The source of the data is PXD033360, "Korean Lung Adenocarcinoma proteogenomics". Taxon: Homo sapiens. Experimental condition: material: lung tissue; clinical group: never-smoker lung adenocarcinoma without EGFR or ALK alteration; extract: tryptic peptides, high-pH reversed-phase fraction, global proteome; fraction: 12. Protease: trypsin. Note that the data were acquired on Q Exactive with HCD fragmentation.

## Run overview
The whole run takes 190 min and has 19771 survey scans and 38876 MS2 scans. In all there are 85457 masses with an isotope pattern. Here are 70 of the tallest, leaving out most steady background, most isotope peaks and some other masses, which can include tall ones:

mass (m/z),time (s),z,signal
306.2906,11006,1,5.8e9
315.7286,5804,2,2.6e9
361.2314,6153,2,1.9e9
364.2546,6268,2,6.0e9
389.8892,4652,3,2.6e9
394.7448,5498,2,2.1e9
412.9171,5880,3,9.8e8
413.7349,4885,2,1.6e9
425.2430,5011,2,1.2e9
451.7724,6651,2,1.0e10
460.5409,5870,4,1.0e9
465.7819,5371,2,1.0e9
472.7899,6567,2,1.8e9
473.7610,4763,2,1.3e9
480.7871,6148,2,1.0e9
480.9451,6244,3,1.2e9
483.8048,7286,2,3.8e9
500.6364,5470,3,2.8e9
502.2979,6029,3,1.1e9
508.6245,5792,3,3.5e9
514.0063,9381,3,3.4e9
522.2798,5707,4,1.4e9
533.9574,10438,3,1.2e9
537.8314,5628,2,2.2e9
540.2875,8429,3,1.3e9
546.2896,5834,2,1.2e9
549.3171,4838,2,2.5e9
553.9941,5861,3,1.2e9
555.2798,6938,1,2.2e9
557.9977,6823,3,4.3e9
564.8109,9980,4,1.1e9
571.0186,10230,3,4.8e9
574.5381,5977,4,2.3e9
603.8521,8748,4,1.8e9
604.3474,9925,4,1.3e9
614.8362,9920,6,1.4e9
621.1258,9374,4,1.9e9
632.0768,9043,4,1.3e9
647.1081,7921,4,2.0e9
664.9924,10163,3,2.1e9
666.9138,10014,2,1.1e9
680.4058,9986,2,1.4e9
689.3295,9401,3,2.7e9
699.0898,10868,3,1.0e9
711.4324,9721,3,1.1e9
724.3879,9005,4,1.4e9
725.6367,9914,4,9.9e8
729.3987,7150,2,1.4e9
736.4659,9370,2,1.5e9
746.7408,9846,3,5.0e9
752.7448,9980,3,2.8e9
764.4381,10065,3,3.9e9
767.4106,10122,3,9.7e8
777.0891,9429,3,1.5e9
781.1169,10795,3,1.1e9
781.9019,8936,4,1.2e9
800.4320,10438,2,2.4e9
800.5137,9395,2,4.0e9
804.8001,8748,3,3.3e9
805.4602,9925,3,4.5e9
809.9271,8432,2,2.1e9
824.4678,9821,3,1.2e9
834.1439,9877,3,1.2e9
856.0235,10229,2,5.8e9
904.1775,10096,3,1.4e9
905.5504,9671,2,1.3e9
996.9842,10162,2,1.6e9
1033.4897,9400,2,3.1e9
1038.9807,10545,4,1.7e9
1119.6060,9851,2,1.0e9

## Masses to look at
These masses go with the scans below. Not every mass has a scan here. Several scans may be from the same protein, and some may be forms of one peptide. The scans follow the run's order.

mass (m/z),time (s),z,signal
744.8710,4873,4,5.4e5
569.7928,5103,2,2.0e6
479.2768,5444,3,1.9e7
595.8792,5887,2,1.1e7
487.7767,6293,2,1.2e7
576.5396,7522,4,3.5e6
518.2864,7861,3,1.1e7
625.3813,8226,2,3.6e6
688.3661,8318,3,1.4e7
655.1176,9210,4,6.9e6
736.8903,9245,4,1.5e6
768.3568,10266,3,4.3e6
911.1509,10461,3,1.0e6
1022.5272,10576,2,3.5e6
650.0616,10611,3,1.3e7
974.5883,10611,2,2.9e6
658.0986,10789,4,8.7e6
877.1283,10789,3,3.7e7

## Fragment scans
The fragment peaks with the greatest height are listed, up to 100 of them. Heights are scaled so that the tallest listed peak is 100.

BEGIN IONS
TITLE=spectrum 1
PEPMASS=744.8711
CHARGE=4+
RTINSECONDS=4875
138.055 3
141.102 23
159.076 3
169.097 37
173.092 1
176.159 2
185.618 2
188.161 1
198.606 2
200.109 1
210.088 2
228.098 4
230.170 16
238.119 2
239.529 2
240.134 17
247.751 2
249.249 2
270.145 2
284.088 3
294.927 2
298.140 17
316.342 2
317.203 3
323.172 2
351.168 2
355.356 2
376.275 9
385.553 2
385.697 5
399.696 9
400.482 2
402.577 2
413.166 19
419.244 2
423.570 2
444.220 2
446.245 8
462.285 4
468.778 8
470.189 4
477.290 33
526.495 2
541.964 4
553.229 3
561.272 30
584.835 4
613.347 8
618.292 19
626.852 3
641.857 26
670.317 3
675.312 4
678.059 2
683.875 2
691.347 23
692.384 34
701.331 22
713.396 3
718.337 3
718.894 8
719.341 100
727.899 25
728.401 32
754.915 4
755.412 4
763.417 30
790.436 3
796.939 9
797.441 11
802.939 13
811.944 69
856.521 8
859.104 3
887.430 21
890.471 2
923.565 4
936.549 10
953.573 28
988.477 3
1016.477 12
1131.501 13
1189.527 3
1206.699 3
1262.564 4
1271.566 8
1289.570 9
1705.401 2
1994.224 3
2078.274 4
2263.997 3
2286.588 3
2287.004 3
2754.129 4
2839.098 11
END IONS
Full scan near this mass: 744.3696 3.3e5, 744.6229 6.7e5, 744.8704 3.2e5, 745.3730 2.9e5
Peak annotations:
y(1) +K(tmt): 376.28
b(1) +(tmt)-S: 317.20
b(2) +E: 446.25
b(3) +D: 561.27
b(4) +G: 618.29
b(5) +T: 719.34
b(7) +PA: 887.43
b(8) +E: 1016.48
b(9) +D: 1131.50
b(11) +GT: 1289.57
y(6)-CH4SO: 856.52
y(7)-CH4SO: 953.57
b(5)-H2O: 701.33
b(11)-H2O: 1271.57
a(5): 691.35
a(8): 988.48
int(PAA): 240.13
int(TPA): 270.15
int(PAE): 298.14
int(QPP): 323.17
int(PAED): 413.17
int(PAEDG): 470.19
intact tag: 230.17
Best match: (tmt)-SEDGTPAEDGTPAATGGSQPPSM(ox)GRK(tmt) as its M+1 isotope, 70%; alternatively (tmt)-SEDGTPAEDGTPAATGGSQPP(ox)SMGRK(tmt) as its M+1 isotope, 5%; alternatively (tmt)-SEDGTPAEDGTPAATGGSQP(ox)PSMGRK(tmt) as its M+1 isotope, 5%; alternatively (tmt)-SEDGTPAEDGTP(ox)AATGGSQPPSMGRK(tmt) as its M+1 isotope, 5%
Same sequence; the site is what is uncertain.

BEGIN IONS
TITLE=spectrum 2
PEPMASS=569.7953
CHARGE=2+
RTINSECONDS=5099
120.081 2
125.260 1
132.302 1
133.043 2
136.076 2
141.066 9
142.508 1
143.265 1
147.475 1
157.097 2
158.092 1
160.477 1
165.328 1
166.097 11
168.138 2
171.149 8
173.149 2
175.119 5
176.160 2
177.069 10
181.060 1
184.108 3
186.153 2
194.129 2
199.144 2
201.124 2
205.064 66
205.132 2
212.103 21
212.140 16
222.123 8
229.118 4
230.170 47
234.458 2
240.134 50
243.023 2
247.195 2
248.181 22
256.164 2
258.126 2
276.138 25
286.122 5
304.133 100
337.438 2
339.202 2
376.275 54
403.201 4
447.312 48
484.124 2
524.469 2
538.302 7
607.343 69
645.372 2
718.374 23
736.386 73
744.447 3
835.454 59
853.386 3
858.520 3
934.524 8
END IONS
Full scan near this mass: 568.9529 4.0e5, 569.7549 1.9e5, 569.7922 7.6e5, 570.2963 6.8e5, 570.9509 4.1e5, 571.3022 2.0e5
Peak annotations:
y(1) +K(tmt): 376.28
y(2) +A: 447.31
y(3) +C(cam): 607.34
y(4) +E: 736.39
y(5) +V: 835.45
y(6) +V: 934.52
b(2) +M(ox)G: 205.06
b(3) +V: 304.13
b(4) +V: 403.20
y(4)-H2O: 718.37
b(2)-CH4SO: 141.07
b(3)-CH4SO: 240.13
b(3)-H2O: 286.12
b(4)-CH4SO: 339.20
a(2): 177.07
a(3): 276.14
int(GV): 157.10
int(VV-CO): 171.15
int(VV): 199.14
int(VE-CO): 201.12
int(VE): 229.12
int(GVV): 256.16
imm. C(cam): 133.04
intact tag: 230.17
Best match: M(ox)GVVEC(cam)AK(tmt), 99%

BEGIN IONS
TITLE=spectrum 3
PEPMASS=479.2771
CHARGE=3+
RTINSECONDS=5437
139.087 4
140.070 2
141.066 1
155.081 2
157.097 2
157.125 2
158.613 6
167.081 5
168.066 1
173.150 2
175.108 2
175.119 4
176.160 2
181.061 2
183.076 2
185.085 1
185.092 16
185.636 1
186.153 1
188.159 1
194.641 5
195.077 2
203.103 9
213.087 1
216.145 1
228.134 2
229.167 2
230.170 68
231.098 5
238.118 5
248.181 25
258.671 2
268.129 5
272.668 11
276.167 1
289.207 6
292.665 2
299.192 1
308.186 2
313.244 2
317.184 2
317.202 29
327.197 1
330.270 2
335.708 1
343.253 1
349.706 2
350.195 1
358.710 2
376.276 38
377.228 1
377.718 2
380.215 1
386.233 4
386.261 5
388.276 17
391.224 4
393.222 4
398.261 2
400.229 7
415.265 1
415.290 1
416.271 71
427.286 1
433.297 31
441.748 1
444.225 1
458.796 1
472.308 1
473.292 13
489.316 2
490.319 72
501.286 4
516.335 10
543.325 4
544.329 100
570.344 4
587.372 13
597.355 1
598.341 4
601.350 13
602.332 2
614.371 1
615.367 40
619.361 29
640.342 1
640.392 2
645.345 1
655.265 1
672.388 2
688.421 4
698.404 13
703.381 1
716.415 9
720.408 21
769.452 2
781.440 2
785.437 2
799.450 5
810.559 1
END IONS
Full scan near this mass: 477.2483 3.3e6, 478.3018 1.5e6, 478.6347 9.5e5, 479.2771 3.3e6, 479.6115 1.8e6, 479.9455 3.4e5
Peak annotations:
y(1) +K(tmt): 376.28
y(2) +N: 490.32
y(3) +E: 619.36
y(4) +T: 720.41
b(1) +(tmt)-S: 317.20
b(2) +V: 416.27
b(3) +Q: 544.33
b(4) +A: 615.37
b(5) +T: 716.42
y(2)-H2O: 472.31
y(2)-NH3: 473.29
y(3)-H2O: 601.35
y(3)-NH3: 602.33
y(4)-NH3: 703.38
b(2)-H2O: 398.26
b(4)-H2O: 597.36
b(4)-NH3: 598.34
b(5)-H2O: 698.40
b(6)-H2O: 799.45
a(1): 289.21
a(2): 388.28
a(3): 516.34
a(4): 587.37
a(5): 688.42
int(TT-CO): 175.11
int(TT-H2O): 185.09
int(TT): 203.10
int(TE-H2O): 213.09
int(VQ): 228.13
int(TE): 231.10
intact tag: 230.17
Best match: (tmt)-SVQATTENK(tmt), 99%

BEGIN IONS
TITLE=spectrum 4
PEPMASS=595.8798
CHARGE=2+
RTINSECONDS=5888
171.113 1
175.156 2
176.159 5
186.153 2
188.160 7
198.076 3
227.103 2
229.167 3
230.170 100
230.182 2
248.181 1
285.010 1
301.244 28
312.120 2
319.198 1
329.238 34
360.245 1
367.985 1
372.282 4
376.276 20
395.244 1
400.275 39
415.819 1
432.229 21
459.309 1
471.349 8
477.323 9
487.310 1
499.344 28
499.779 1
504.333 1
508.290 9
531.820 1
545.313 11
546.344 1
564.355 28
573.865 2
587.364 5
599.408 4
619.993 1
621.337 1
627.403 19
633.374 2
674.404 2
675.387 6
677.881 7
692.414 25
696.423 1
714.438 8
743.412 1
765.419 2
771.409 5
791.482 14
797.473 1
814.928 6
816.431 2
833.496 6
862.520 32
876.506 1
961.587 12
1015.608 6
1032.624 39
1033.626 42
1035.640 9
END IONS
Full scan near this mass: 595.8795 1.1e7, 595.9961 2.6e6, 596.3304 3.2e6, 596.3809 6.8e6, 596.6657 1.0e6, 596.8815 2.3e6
Peak annotations:
y(1) +K(tmt): 376.28
y(2) +T: 477.32
y(3) +S: 564.36
y(4) +Q: 692.41
y(5) +V: 791.48
y(6) +A: 862.52
b(1) +(tmt)-V: 329.24
b(2) +A: 400.28
b(3) +V: 499.34
b(4) +Q: 627.40
b(5) +S: 714.44
y(2)-H2O: 459.31
y(3)-H2O: 546.34
y(4)-H2O: 674.40
y(4)-NH3: 675.39
b(5)-H2O: 696.42
b(6)-H2O: 797.47
a(1): 301.24
a(2): 372.28
a(3): 471.35
a(4): 599.41
prec-NH3++: 587.36
int(AV): 171.11
intact tag: 230.17
Best match: (tmt)-VAVQSTK(tmt), 99%

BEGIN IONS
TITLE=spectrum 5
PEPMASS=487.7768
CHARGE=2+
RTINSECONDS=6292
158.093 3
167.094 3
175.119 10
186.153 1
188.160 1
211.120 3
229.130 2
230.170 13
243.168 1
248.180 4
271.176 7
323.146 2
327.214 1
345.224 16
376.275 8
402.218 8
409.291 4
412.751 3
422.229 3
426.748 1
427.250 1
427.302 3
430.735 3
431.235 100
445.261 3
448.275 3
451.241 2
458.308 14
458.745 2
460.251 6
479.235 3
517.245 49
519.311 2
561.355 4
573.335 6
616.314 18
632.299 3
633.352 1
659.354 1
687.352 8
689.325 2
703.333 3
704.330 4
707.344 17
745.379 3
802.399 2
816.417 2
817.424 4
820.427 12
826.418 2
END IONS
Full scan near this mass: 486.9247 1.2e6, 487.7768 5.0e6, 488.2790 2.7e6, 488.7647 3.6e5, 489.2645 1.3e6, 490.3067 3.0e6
Peak annotations:
y(4): 458.31
y(5) +D: 573.34
b(2) +(tmt)-GD: 402.22
b(3) +D: 517.25
b(4) +V: 616.31
b(5) +A: 687.35
b(6)++ +R: 422.23
y(2)-NH3: 271.18
b(6)-NH3: 826.42
a(5): 659.35
int(VAR): 327.21
intact tag: 230.17
Best match: (tmt)-GDDVARI, 98%

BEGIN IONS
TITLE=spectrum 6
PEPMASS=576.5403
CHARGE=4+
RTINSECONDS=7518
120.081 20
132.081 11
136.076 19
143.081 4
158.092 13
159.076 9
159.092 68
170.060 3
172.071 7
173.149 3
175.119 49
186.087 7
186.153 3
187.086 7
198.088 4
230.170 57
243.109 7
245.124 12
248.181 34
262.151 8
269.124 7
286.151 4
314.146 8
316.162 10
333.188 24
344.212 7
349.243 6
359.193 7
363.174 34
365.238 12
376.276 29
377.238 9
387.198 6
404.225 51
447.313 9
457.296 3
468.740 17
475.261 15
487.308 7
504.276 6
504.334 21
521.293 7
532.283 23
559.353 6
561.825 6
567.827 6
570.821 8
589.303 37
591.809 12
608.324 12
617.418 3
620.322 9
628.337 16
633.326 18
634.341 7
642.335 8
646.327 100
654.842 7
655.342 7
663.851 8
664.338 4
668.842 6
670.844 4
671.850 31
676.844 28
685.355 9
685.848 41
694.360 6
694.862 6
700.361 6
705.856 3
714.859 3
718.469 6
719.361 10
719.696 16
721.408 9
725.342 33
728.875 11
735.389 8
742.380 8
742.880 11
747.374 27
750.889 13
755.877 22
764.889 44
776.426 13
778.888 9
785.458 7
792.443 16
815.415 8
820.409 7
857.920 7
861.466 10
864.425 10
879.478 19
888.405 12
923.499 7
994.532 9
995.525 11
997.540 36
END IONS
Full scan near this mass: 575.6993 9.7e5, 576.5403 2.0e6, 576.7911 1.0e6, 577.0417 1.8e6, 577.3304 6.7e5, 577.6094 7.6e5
Peak annotations:
y(1) +R: 175.12
y(2) +S: 262.15
y(3) +A: 333.19
y(4) +A: 404.23
y(5) +A: 475.26
y(6) +G: 532.28
y(7) +G: 589.30
y(8) +G: 646.33
y(9) +T: 747.37
b(6)++: 468.74
b(8)++ +VF: 591.81
b(9)++ +T: 642.34
b(10)++ +S: 685.85
b(11)++ +W: 778.89
b(13)++ +TG: 857.92
y(1)-NH3: 158.09
y(2)-NH3: 245.12
y(3)-NH3: 316.16
y(4)-NH3: 387.20
y(7)-H2O++: 286.15
b(9)-H2O++: 633.33
b(10)-H2O++: 676.84
b(12)-H2O++: 820.41
int(AA): 143.08
int(TG): 159.08
int(GGG): 172.07
int(GGA): 186.09
int(GGGA): 243.11
imm. F: 120.08
imm. Y: 136.08
imm. W: 159.09
intact tag: 230.17
Best match: (tmt)-SDQYGRVFTSWTGGGAAASR, 99%
Another precursor seems to contribute: (tmt)-FGSSIASVR/2 at m/z 576.83, with b(3) 521.29, b(4) 608.32, b(5) 721.41, y(8) 776.43, b(6) 792.44, b(7) 879.48

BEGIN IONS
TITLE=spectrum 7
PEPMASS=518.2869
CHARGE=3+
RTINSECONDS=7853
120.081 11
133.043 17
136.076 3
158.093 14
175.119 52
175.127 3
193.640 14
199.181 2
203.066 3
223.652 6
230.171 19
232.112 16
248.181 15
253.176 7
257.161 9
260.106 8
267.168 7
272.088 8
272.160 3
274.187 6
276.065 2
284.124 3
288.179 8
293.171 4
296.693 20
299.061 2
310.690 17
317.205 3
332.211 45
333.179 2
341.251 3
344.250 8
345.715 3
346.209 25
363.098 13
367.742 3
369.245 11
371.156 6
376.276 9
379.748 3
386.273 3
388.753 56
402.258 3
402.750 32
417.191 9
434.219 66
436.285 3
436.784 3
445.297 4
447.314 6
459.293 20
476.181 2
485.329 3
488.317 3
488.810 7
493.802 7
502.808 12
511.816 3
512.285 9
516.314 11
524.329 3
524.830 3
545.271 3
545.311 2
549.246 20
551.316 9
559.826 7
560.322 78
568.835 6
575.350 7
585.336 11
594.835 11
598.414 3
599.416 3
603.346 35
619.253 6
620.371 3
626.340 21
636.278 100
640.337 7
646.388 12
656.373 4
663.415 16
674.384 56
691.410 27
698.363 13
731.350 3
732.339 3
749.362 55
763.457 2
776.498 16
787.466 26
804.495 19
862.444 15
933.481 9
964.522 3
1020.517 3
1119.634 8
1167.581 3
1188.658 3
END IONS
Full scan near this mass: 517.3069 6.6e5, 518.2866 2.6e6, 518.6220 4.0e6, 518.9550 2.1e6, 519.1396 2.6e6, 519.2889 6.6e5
Peak annotations:
y(1) +R: 175.12
y(2) +V: 274.19
y(3) +C(cam): 434.22
y(4) +D: 549.25
y(5) +S: 636.28
y(6) +L: 749.36
y(7) +L: 862.44
y(8) +A: 933.48
y(9) +S: 1020.52
y(10) +F: 1167.58
b(1) +(tmt)-R: 386.27
b(1)++: 193.64
b(3) +FS: 620.37
b(3)++: 310.69
b(4) +A: 691.41
b(4)++: 346.21
b(5) +L: 804.50
b(5)++: 402.75
b(6)++ +L: 459.29
b(7)++ +S: 502.81
b(8) +D: 1119.63
b(8)++: 560.32
b(9)++ +C(cam): 640.34
y(1)-NH3: 158.09
y(2)-NH3: 257.16
y(3)-NH3: 417.19
y(5)-NH3: 619.25
y(6)-H2O: 731.35
y(6)-NH3: 732.34
b(2)-NH3: 516.31
b(3)-NH3: 603.35
b(4)-NH3: 674.38
b(5)-NH3: 787.47
b(7)-H2O++: 493.80
b(8)-H2O++: 551.32
a(4): 663.42
a(5): 776.50
prec-H2O+++: 512.29
int(SD): 203.07
int(C(cam)V-CO): 232.11
int(C(cam)V): 260.11
int(SAL): 272.16
int(DC(cam)): 276.07
int(SDC(cam)): 363.10
int(LSDC(cam)): 476.18
imm. F: 120.08
imm. C(cam): 133.04
intact tag: 230.17
Best match: (tmt)-RFSALLSDC(cam)VR, 99%

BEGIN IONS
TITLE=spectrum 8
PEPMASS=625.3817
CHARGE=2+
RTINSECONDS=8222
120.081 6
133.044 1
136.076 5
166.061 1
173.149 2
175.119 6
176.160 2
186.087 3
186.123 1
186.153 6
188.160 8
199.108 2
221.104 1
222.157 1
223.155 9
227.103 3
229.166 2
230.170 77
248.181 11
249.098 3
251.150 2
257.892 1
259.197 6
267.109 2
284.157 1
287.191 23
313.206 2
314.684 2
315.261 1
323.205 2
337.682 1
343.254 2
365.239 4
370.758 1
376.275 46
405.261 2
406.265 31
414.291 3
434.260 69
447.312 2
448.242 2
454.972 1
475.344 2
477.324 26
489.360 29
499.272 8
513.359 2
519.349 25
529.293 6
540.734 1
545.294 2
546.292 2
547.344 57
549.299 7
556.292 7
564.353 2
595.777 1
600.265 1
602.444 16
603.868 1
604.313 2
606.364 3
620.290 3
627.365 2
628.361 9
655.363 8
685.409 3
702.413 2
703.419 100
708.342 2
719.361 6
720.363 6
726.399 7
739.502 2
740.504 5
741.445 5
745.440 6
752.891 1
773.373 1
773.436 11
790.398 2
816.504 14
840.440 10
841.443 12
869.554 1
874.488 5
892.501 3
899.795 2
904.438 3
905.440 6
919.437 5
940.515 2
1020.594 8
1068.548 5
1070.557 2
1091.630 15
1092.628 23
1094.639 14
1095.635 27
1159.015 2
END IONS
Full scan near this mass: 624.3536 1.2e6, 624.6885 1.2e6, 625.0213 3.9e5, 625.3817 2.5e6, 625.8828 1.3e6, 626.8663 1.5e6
Peak annotations:
y(1) +K(tmt): 376.28
y(2) +T: 477.32
y(3) +E: 606.36
y(4) +P: 703.42
y(5) +L: 816.50
b(1) +(tmt)-G: 287.19
b(2) +F: 434.26
b(3) +L: 547.34
b(5) +PE: 773.44
b(6) +T: 874.49
y(4)-H2O: 685.41
a(1): 259.20
a(2): 406.27
a(3): 519.35
a(5): 745.44
int(PE-CO): 199.11
int(PE): 227.10
imm. F: 120.08
intact tag: 230.17
Best match: (tmt)-GFLPETK(tmt), 99%

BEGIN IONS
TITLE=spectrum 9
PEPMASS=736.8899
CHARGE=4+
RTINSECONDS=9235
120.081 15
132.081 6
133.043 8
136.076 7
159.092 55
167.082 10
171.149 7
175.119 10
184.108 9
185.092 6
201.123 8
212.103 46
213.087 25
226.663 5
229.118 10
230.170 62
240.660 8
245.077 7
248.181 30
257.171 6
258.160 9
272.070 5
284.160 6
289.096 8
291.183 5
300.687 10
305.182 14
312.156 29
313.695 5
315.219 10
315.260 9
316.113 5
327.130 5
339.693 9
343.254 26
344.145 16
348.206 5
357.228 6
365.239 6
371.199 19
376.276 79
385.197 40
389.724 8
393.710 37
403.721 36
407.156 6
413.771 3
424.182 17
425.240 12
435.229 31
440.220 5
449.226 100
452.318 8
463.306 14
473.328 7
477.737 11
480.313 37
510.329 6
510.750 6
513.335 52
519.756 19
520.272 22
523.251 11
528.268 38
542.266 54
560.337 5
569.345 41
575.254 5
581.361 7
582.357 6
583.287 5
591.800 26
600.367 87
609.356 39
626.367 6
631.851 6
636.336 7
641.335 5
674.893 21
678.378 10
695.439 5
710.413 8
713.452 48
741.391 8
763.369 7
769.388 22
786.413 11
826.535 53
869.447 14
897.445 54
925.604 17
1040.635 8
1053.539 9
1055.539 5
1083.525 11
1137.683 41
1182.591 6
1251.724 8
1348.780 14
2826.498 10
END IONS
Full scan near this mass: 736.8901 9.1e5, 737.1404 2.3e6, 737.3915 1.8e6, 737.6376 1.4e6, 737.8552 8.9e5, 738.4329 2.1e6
Peak annotations:
y(1) +K(tmt): 376.28
y(2) +H: 513.34
y(2)++: 257.17
y(3) +S: 600.37
y(3)++: 300.69
y(4) +L: 713.45
y(4)++: 357.23
y(5) +L: 826.54
y(5)++: 413.77
y(6) +V: 925.60
y(6)++: 463.31
y(7) +D: 1040.64
y(8) +P: 1137.68
y(8)++: 569.35
y(9) +N: 1251.72
y(9)++: 626.37
y(10) +P: 1348.78
y(10)++: 674.89
y(11)++ +A: 710.41
b(1) +(tmt)-I: 343.25
b(2) +H: 480.31
b(2)++: 240.66
b(3) +E: 609.36
b(3)++: 305.18
b(4) +C(cam): 769.39
b(4)++: 385.20
b(5) +Q: 897.45
b(5)++: 449.23
b(6) +W: 1083.53
b(6)++: 542.27
b(7) +V: 1182.59
b(7)++: 591.80
b(8)++ +V: 641.34
b(10)++ +ED: 763.37
y(3)-H2O: 582.36
y(4)-H2O: 695.44
y(8)-H2O++: 560.34
b(5)-H2O++: 440.22
b(7)-NH3++: 583.29
a(1): 315.26
a(2): 452.32
a(3): 581.36
a(4): 741.39
a(5): 869.45
int(PN-CO): 184.11
int(PD-CO): 185.09
int(LS): 201.12
int(PN): 212.10
int(PD): 213.09
int(VE): 229.12
int(ED): 245.08
int(C(cam)Q): 289.10
int(PDV): 312.16
int(EDA): 316.11
int(NPD): 327.13
int(VED): 344.15
int(PNPD): 424.18
int(PDVL): 425.24
int(PNPDV): 523.25
int(PNPDVL): 636.34
imm. C(cam): 133.04
imm. W: 159.09
intact tag: 230.17
Best match: (tmt)-IHEC(cam)QWVVEDAPNPDVLLSHK(tmt), 99%

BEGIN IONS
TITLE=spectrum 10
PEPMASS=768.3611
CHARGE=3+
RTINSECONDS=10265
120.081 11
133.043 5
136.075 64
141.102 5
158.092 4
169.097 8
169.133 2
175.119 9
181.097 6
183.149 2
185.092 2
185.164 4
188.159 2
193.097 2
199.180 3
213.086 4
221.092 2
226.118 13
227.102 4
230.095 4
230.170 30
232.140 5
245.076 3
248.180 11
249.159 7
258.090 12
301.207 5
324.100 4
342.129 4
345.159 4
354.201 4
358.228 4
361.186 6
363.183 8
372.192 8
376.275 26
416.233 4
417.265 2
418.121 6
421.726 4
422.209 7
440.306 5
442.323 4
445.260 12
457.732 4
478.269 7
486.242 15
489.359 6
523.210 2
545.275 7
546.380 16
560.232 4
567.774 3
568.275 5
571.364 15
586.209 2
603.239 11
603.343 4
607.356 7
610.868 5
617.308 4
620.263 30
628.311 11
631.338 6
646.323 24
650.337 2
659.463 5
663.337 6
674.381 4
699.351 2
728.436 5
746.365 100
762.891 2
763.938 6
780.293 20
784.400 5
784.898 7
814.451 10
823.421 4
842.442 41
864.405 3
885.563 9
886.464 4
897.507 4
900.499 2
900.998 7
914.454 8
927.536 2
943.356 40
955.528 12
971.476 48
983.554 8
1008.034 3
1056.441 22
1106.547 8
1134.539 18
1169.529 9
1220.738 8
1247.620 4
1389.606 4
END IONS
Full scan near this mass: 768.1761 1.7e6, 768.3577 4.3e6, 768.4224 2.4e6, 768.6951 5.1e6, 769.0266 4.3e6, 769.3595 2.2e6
Peak annotations: none made
Best match: unknown

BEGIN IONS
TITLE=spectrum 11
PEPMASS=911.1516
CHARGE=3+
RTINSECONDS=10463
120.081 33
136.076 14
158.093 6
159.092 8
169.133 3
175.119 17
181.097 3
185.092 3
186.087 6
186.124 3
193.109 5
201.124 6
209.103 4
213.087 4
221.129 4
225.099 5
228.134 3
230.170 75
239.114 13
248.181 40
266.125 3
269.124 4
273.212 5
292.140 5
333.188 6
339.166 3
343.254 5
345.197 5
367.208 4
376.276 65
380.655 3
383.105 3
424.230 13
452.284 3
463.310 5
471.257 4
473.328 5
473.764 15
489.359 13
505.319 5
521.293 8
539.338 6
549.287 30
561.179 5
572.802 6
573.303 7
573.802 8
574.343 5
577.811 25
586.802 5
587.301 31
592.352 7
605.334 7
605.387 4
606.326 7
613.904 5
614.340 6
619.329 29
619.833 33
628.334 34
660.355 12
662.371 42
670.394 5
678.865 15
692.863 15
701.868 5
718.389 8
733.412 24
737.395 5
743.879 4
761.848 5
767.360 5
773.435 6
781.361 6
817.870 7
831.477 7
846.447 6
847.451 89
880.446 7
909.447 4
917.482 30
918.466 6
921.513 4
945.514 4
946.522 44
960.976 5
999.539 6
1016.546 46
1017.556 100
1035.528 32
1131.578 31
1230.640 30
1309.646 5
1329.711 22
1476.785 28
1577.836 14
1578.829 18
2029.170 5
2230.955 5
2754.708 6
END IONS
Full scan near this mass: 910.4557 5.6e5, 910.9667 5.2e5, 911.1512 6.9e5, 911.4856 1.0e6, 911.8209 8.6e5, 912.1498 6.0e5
Peak annotations:
y(1) +R: 175.12
y(3) +TG: 333.19
y(7): 718.39
y(8) +Q: 846.45
y(9) +A: 917.48
y(10) +V: 1016.55
y(11) +D: 1131.58
y(12) +V: 1230.64
y(13) +V: 1329.71
y(14) +F: 1476.79
y(15) +T: 1577.84
y(20)++: 1035.53
b(1) +(tmt)-D: 345.20
b(3) +GF: 549.29
b(4) +I: 662.37
b(5) +A: 733.41
b(6) +N: 847.45
b(7) +V: 946.52
b(8) +A: 1017.56
b(9)++ +H: 577.81
b(10)++ +T: 628.33
b(11)++ +F: 701.87
y(1)-NH3: 158.09
b(8)-H2O: 999.54
b(10)-H2O++: 619.33
b(11)-H2O++: 692.86
a(3): 521.29
int(AN): 186.09
int(VT): 201.12
int(AH): 209.10
int(QV): 228.13
int(HT): 239.11
imm. F: 120.08
intact tag: 230.17
b(10)-H2O++ isotope: 619.83
y(15) isotope: 1578.83
Best match: (tmt)-DGFIANVAHTFVVDVAQGTQVTGR, 99%

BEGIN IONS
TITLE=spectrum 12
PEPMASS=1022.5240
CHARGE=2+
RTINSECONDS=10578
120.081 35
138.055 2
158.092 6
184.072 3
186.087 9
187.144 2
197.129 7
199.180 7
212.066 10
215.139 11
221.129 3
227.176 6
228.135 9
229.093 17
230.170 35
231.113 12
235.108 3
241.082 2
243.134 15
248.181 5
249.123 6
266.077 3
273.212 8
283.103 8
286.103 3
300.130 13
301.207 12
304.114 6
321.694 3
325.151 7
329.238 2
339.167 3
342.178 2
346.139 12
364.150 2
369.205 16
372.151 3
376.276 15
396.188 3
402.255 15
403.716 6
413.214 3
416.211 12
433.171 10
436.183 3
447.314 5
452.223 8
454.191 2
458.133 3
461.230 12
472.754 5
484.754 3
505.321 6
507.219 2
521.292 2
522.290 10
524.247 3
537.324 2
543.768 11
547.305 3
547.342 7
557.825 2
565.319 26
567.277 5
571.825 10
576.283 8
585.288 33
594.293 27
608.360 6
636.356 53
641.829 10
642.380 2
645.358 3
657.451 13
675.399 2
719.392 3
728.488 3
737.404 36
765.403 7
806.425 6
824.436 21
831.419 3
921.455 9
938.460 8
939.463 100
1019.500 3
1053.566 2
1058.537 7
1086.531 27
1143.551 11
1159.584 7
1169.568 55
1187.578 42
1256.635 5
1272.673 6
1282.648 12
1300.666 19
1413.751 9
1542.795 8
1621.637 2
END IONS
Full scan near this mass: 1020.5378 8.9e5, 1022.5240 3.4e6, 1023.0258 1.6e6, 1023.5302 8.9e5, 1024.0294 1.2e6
Peak annotations:
b(1) +(tmt)-A: 301.21
b(2) +T: 402.26
b(3) +Y: 565.32
b(4) +A: 636.36
b(5) +T: 737.40
b(6) +S: 824.44
b(7) +D: 939.46
b(8) +F: 1086.53
b(9) +T: 1187.58
b(10) +L: 1300.67
b(11) +L: 1413.75
b(12) +E: 1542.80
y(4)-NH3: 372.15
b(3)-H2O: 547.31
b(5)-H2O: 719.39
b(6)-H2O: 806.43
b(7)-H2O: 921.46
b(9)-H2O: 1169.57
b(10)-H2O: 1282.65
a(1): 273.21
a(3): 537.32
a(4): 608.36
a(8): 1058.54
a(9): 1159.58
a(10): 1272.67
int(NA-CO): 158.09
int(NA): 186.09
int(TL-CO): 187.14
int(TL-H2O): 197.13
int(LL-CO): 199.18
int(TL): 215.14
int(FT-CO): 221.13
int(LL): 227.18
int(LN): 228.14
int(NN): 229.09
int(FT-H2O): 231.11
int(YA): 235.11
int(LE): 243.13
int(FT): 249.12
int(TSD-H2O): 286.10
int(NNA): 300.13
int(TSD): 304.11
int(LNN): 342.18
int(DFT-H2O): 346.14
int(DFT): 364.15
int(LNNA): 413.21
imm. F: 120.08
intact tag: 230.17
Best match: (tmt)-ATYATSDFTLLELNNAA, 99%

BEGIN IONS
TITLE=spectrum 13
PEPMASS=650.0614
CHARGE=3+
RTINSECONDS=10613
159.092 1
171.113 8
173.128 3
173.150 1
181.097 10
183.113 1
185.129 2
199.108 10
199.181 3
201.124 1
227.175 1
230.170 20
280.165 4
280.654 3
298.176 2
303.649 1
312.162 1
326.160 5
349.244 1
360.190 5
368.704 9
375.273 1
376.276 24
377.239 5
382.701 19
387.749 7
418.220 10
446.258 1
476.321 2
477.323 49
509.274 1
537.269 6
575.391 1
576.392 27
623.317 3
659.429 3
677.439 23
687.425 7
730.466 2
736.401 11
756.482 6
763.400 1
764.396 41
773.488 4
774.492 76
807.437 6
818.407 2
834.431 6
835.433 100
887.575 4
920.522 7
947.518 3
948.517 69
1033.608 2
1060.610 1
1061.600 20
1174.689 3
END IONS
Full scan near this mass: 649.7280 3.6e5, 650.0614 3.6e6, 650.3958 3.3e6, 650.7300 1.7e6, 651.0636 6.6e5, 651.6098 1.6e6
Peak annotations:
y(1) +K(tmt): 376.28
y(2) +T: 477.32
y(3) +V: 576.39
y(4) +T: 677.44
y(5) +P: 774.49
y(5)++: 387.75
y(6) +L: 887.58
b(1) +(tmt)-F: 377.24
b(2) +C(cam): 537.27
b(4) +NL: 764.40
b(5) +A: 835.43
b(6) +L: 948.52
b(7) +L: 1061.60
b(8) +L: 1174.69
y(4)-H2O: 659.43
y(5)-H2O: 756.48
b(5)-NH3: 818.41
a(1): 349.24
a(2): 509.27
a(3): 623.32
a(4): 736.40
a(5): 807.44
a(6): 920.52
a(7): 1033.61
int(PT-CO): 171.11
int(TV-CO): 173.13
int(PT-H2O): 181.10
int(TV-H2O): 183.11
int(LA): 185.13
int(PT): 199.11
int(LL-CO): 199.18
int(TV): 201.12
int(LL): 227.18
int(PTV-H2O): 280.17
int(PTV): 298.18
intact tag: 230.17
Best match: (tmt)-FC(cam)NLALLLPTVTK(tmt), 99%

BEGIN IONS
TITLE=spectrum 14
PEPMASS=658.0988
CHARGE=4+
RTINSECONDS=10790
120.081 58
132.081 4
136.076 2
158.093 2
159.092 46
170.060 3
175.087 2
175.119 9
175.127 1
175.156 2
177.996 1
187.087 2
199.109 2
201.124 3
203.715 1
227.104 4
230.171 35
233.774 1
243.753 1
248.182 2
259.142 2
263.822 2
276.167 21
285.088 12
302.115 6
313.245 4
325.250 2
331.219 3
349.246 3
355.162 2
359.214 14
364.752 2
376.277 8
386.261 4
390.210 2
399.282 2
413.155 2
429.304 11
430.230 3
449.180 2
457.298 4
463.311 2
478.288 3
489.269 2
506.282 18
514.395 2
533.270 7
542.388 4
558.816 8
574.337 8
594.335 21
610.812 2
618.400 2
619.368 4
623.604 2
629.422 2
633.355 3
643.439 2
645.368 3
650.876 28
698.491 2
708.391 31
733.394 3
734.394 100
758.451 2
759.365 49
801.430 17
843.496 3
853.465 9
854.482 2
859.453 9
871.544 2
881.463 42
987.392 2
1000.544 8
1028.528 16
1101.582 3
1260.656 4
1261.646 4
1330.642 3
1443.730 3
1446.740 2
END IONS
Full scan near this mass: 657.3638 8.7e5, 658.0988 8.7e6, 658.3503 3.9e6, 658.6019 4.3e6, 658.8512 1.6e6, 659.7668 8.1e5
Peak annotations:
y(1) +R: 175.12
y(2) +T: 276.17
y(4) +QE: 533.27
y(6) +PE: 759.37
y(7)++ +K(tmt): 558.82
y(8)++ +A: 594.34
y(9)++ +I: 650.88
y(10)++ +D: 708.39
y(11)++ +W: 801.43
b(1) +(tmt)-E: 359.21
b(2) +F: 506.28
b(3) +L: 619.37
b(4) +D: 734.39
b(5) +F: 881.46
b(6) +F: 1028.53
y(1)-NH3: 158.09
y(2)-NH3: 259.14
a(1): 331.22
a(2): 478.29
a(5): 853.47
int(PE-CO): 199.11
int(PE): 227.10
int(WD): 302.12
int(PEQ): 355.16
int(AK(tmt)): 429.30
int(FWD): 449.18
int(IAK(tmt)): 542.39
imm. F: 120.08
imm. W: 159.09
intact tag: 230.17
Best match: (tmt)-EFLDFFWDIAK(tmt)PEQETR, 99%

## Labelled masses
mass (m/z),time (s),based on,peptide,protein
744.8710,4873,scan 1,(tmt)-SEDGTPAEDGTPAATGGSQPPSM(ox)GRK(tmt) as its M+1 isotope (site uncertain),MYBBP1A
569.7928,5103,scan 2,M(ox)GVVEC(cam)AK(tmt),PA2G4
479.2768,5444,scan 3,(tmt)-SVQATTENK(tmt),ECH1
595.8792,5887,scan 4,(tmt)-VAVQSTK(tmt),ECH1
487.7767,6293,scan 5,(tmt)-GDDVARI,ECH1
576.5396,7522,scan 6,(tmt)-SDQYGRVFTSWTGGGAAASR,"Protease 1 (P15636) of Achromobacter lyticus, a contaminant"
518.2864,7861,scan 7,(tmt)-RFSALLSDC(cam)VR,NIBAN1
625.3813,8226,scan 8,(tmt)-GFLPETK(tmt),MYBBP1A
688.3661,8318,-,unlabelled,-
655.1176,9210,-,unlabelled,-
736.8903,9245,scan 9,(tmt)-IHEC(cam)QWVVEDAPNPDVLLSHK(tmt),NIBAN1
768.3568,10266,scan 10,unlabelled,-
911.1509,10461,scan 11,(tmt)-DGFIANVAHTFVVDVAQGTQVTGR,PA2G4
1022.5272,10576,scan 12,(tmt)-ATYATSDFTLLELNNAA,"Protease 1 (P15636) of Achromobacter lyticus, a contaminant"
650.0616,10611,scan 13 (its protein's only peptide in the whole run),(tmt)-FC(cam)NLALLLPTVTK(tmt),RMDN2 (rests on one peptide)
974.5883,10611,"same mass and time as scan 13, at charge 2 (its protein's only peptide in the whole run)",(tmt)-FC(cam)NLALLLPTVTK(tmt),RMDN2 (rests on one peptide)
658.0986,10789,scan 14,(tmt)-EFLDFFWDIAK(tmt)PEQETR,MYBBP1A
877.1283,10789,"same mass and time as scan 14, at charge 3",(tmt)-EFLDFFWDIAK(tmt)PEQETR,MYBBP1A

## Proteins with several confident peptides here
- Scans 1, 8 and 14: 3 peptides of Myb-binding protein 1A (MYBBP1A, Q9BQG0). These scans cover residues 34-50, 1173-1179 and 1186-1211 of its 1328 residues.
- Scans 2 and 11: 2 peptides of Proliferation-associated protein 2G4 (PA2G4, Q9UQ80). These scans cover residues 115-138 and 291-298 of its 394 residues.
- Scans 3, 4 and 5: 3 peptides of Delta(3,5)-Delta(2,4)-dienoyl-CoA isomerase, mitochondrial (ECH1, Q13011). These scans cover residues 132-138, 270-276 and 310-318 of its 328 residues.
- Scans 6 and 12: 2 peptides of Protease 1 (P15636, Achromobacter lyticus), a common contaminant. These scans cover residues 312-328 and 429-448 of its 653 residues.
- Scans 7 and 9: 2 peptides of Protein Niban 1 (NIBAN1, Q9BZQ8). These scans cover residues 186-196 and 888-908 of its 928 residues.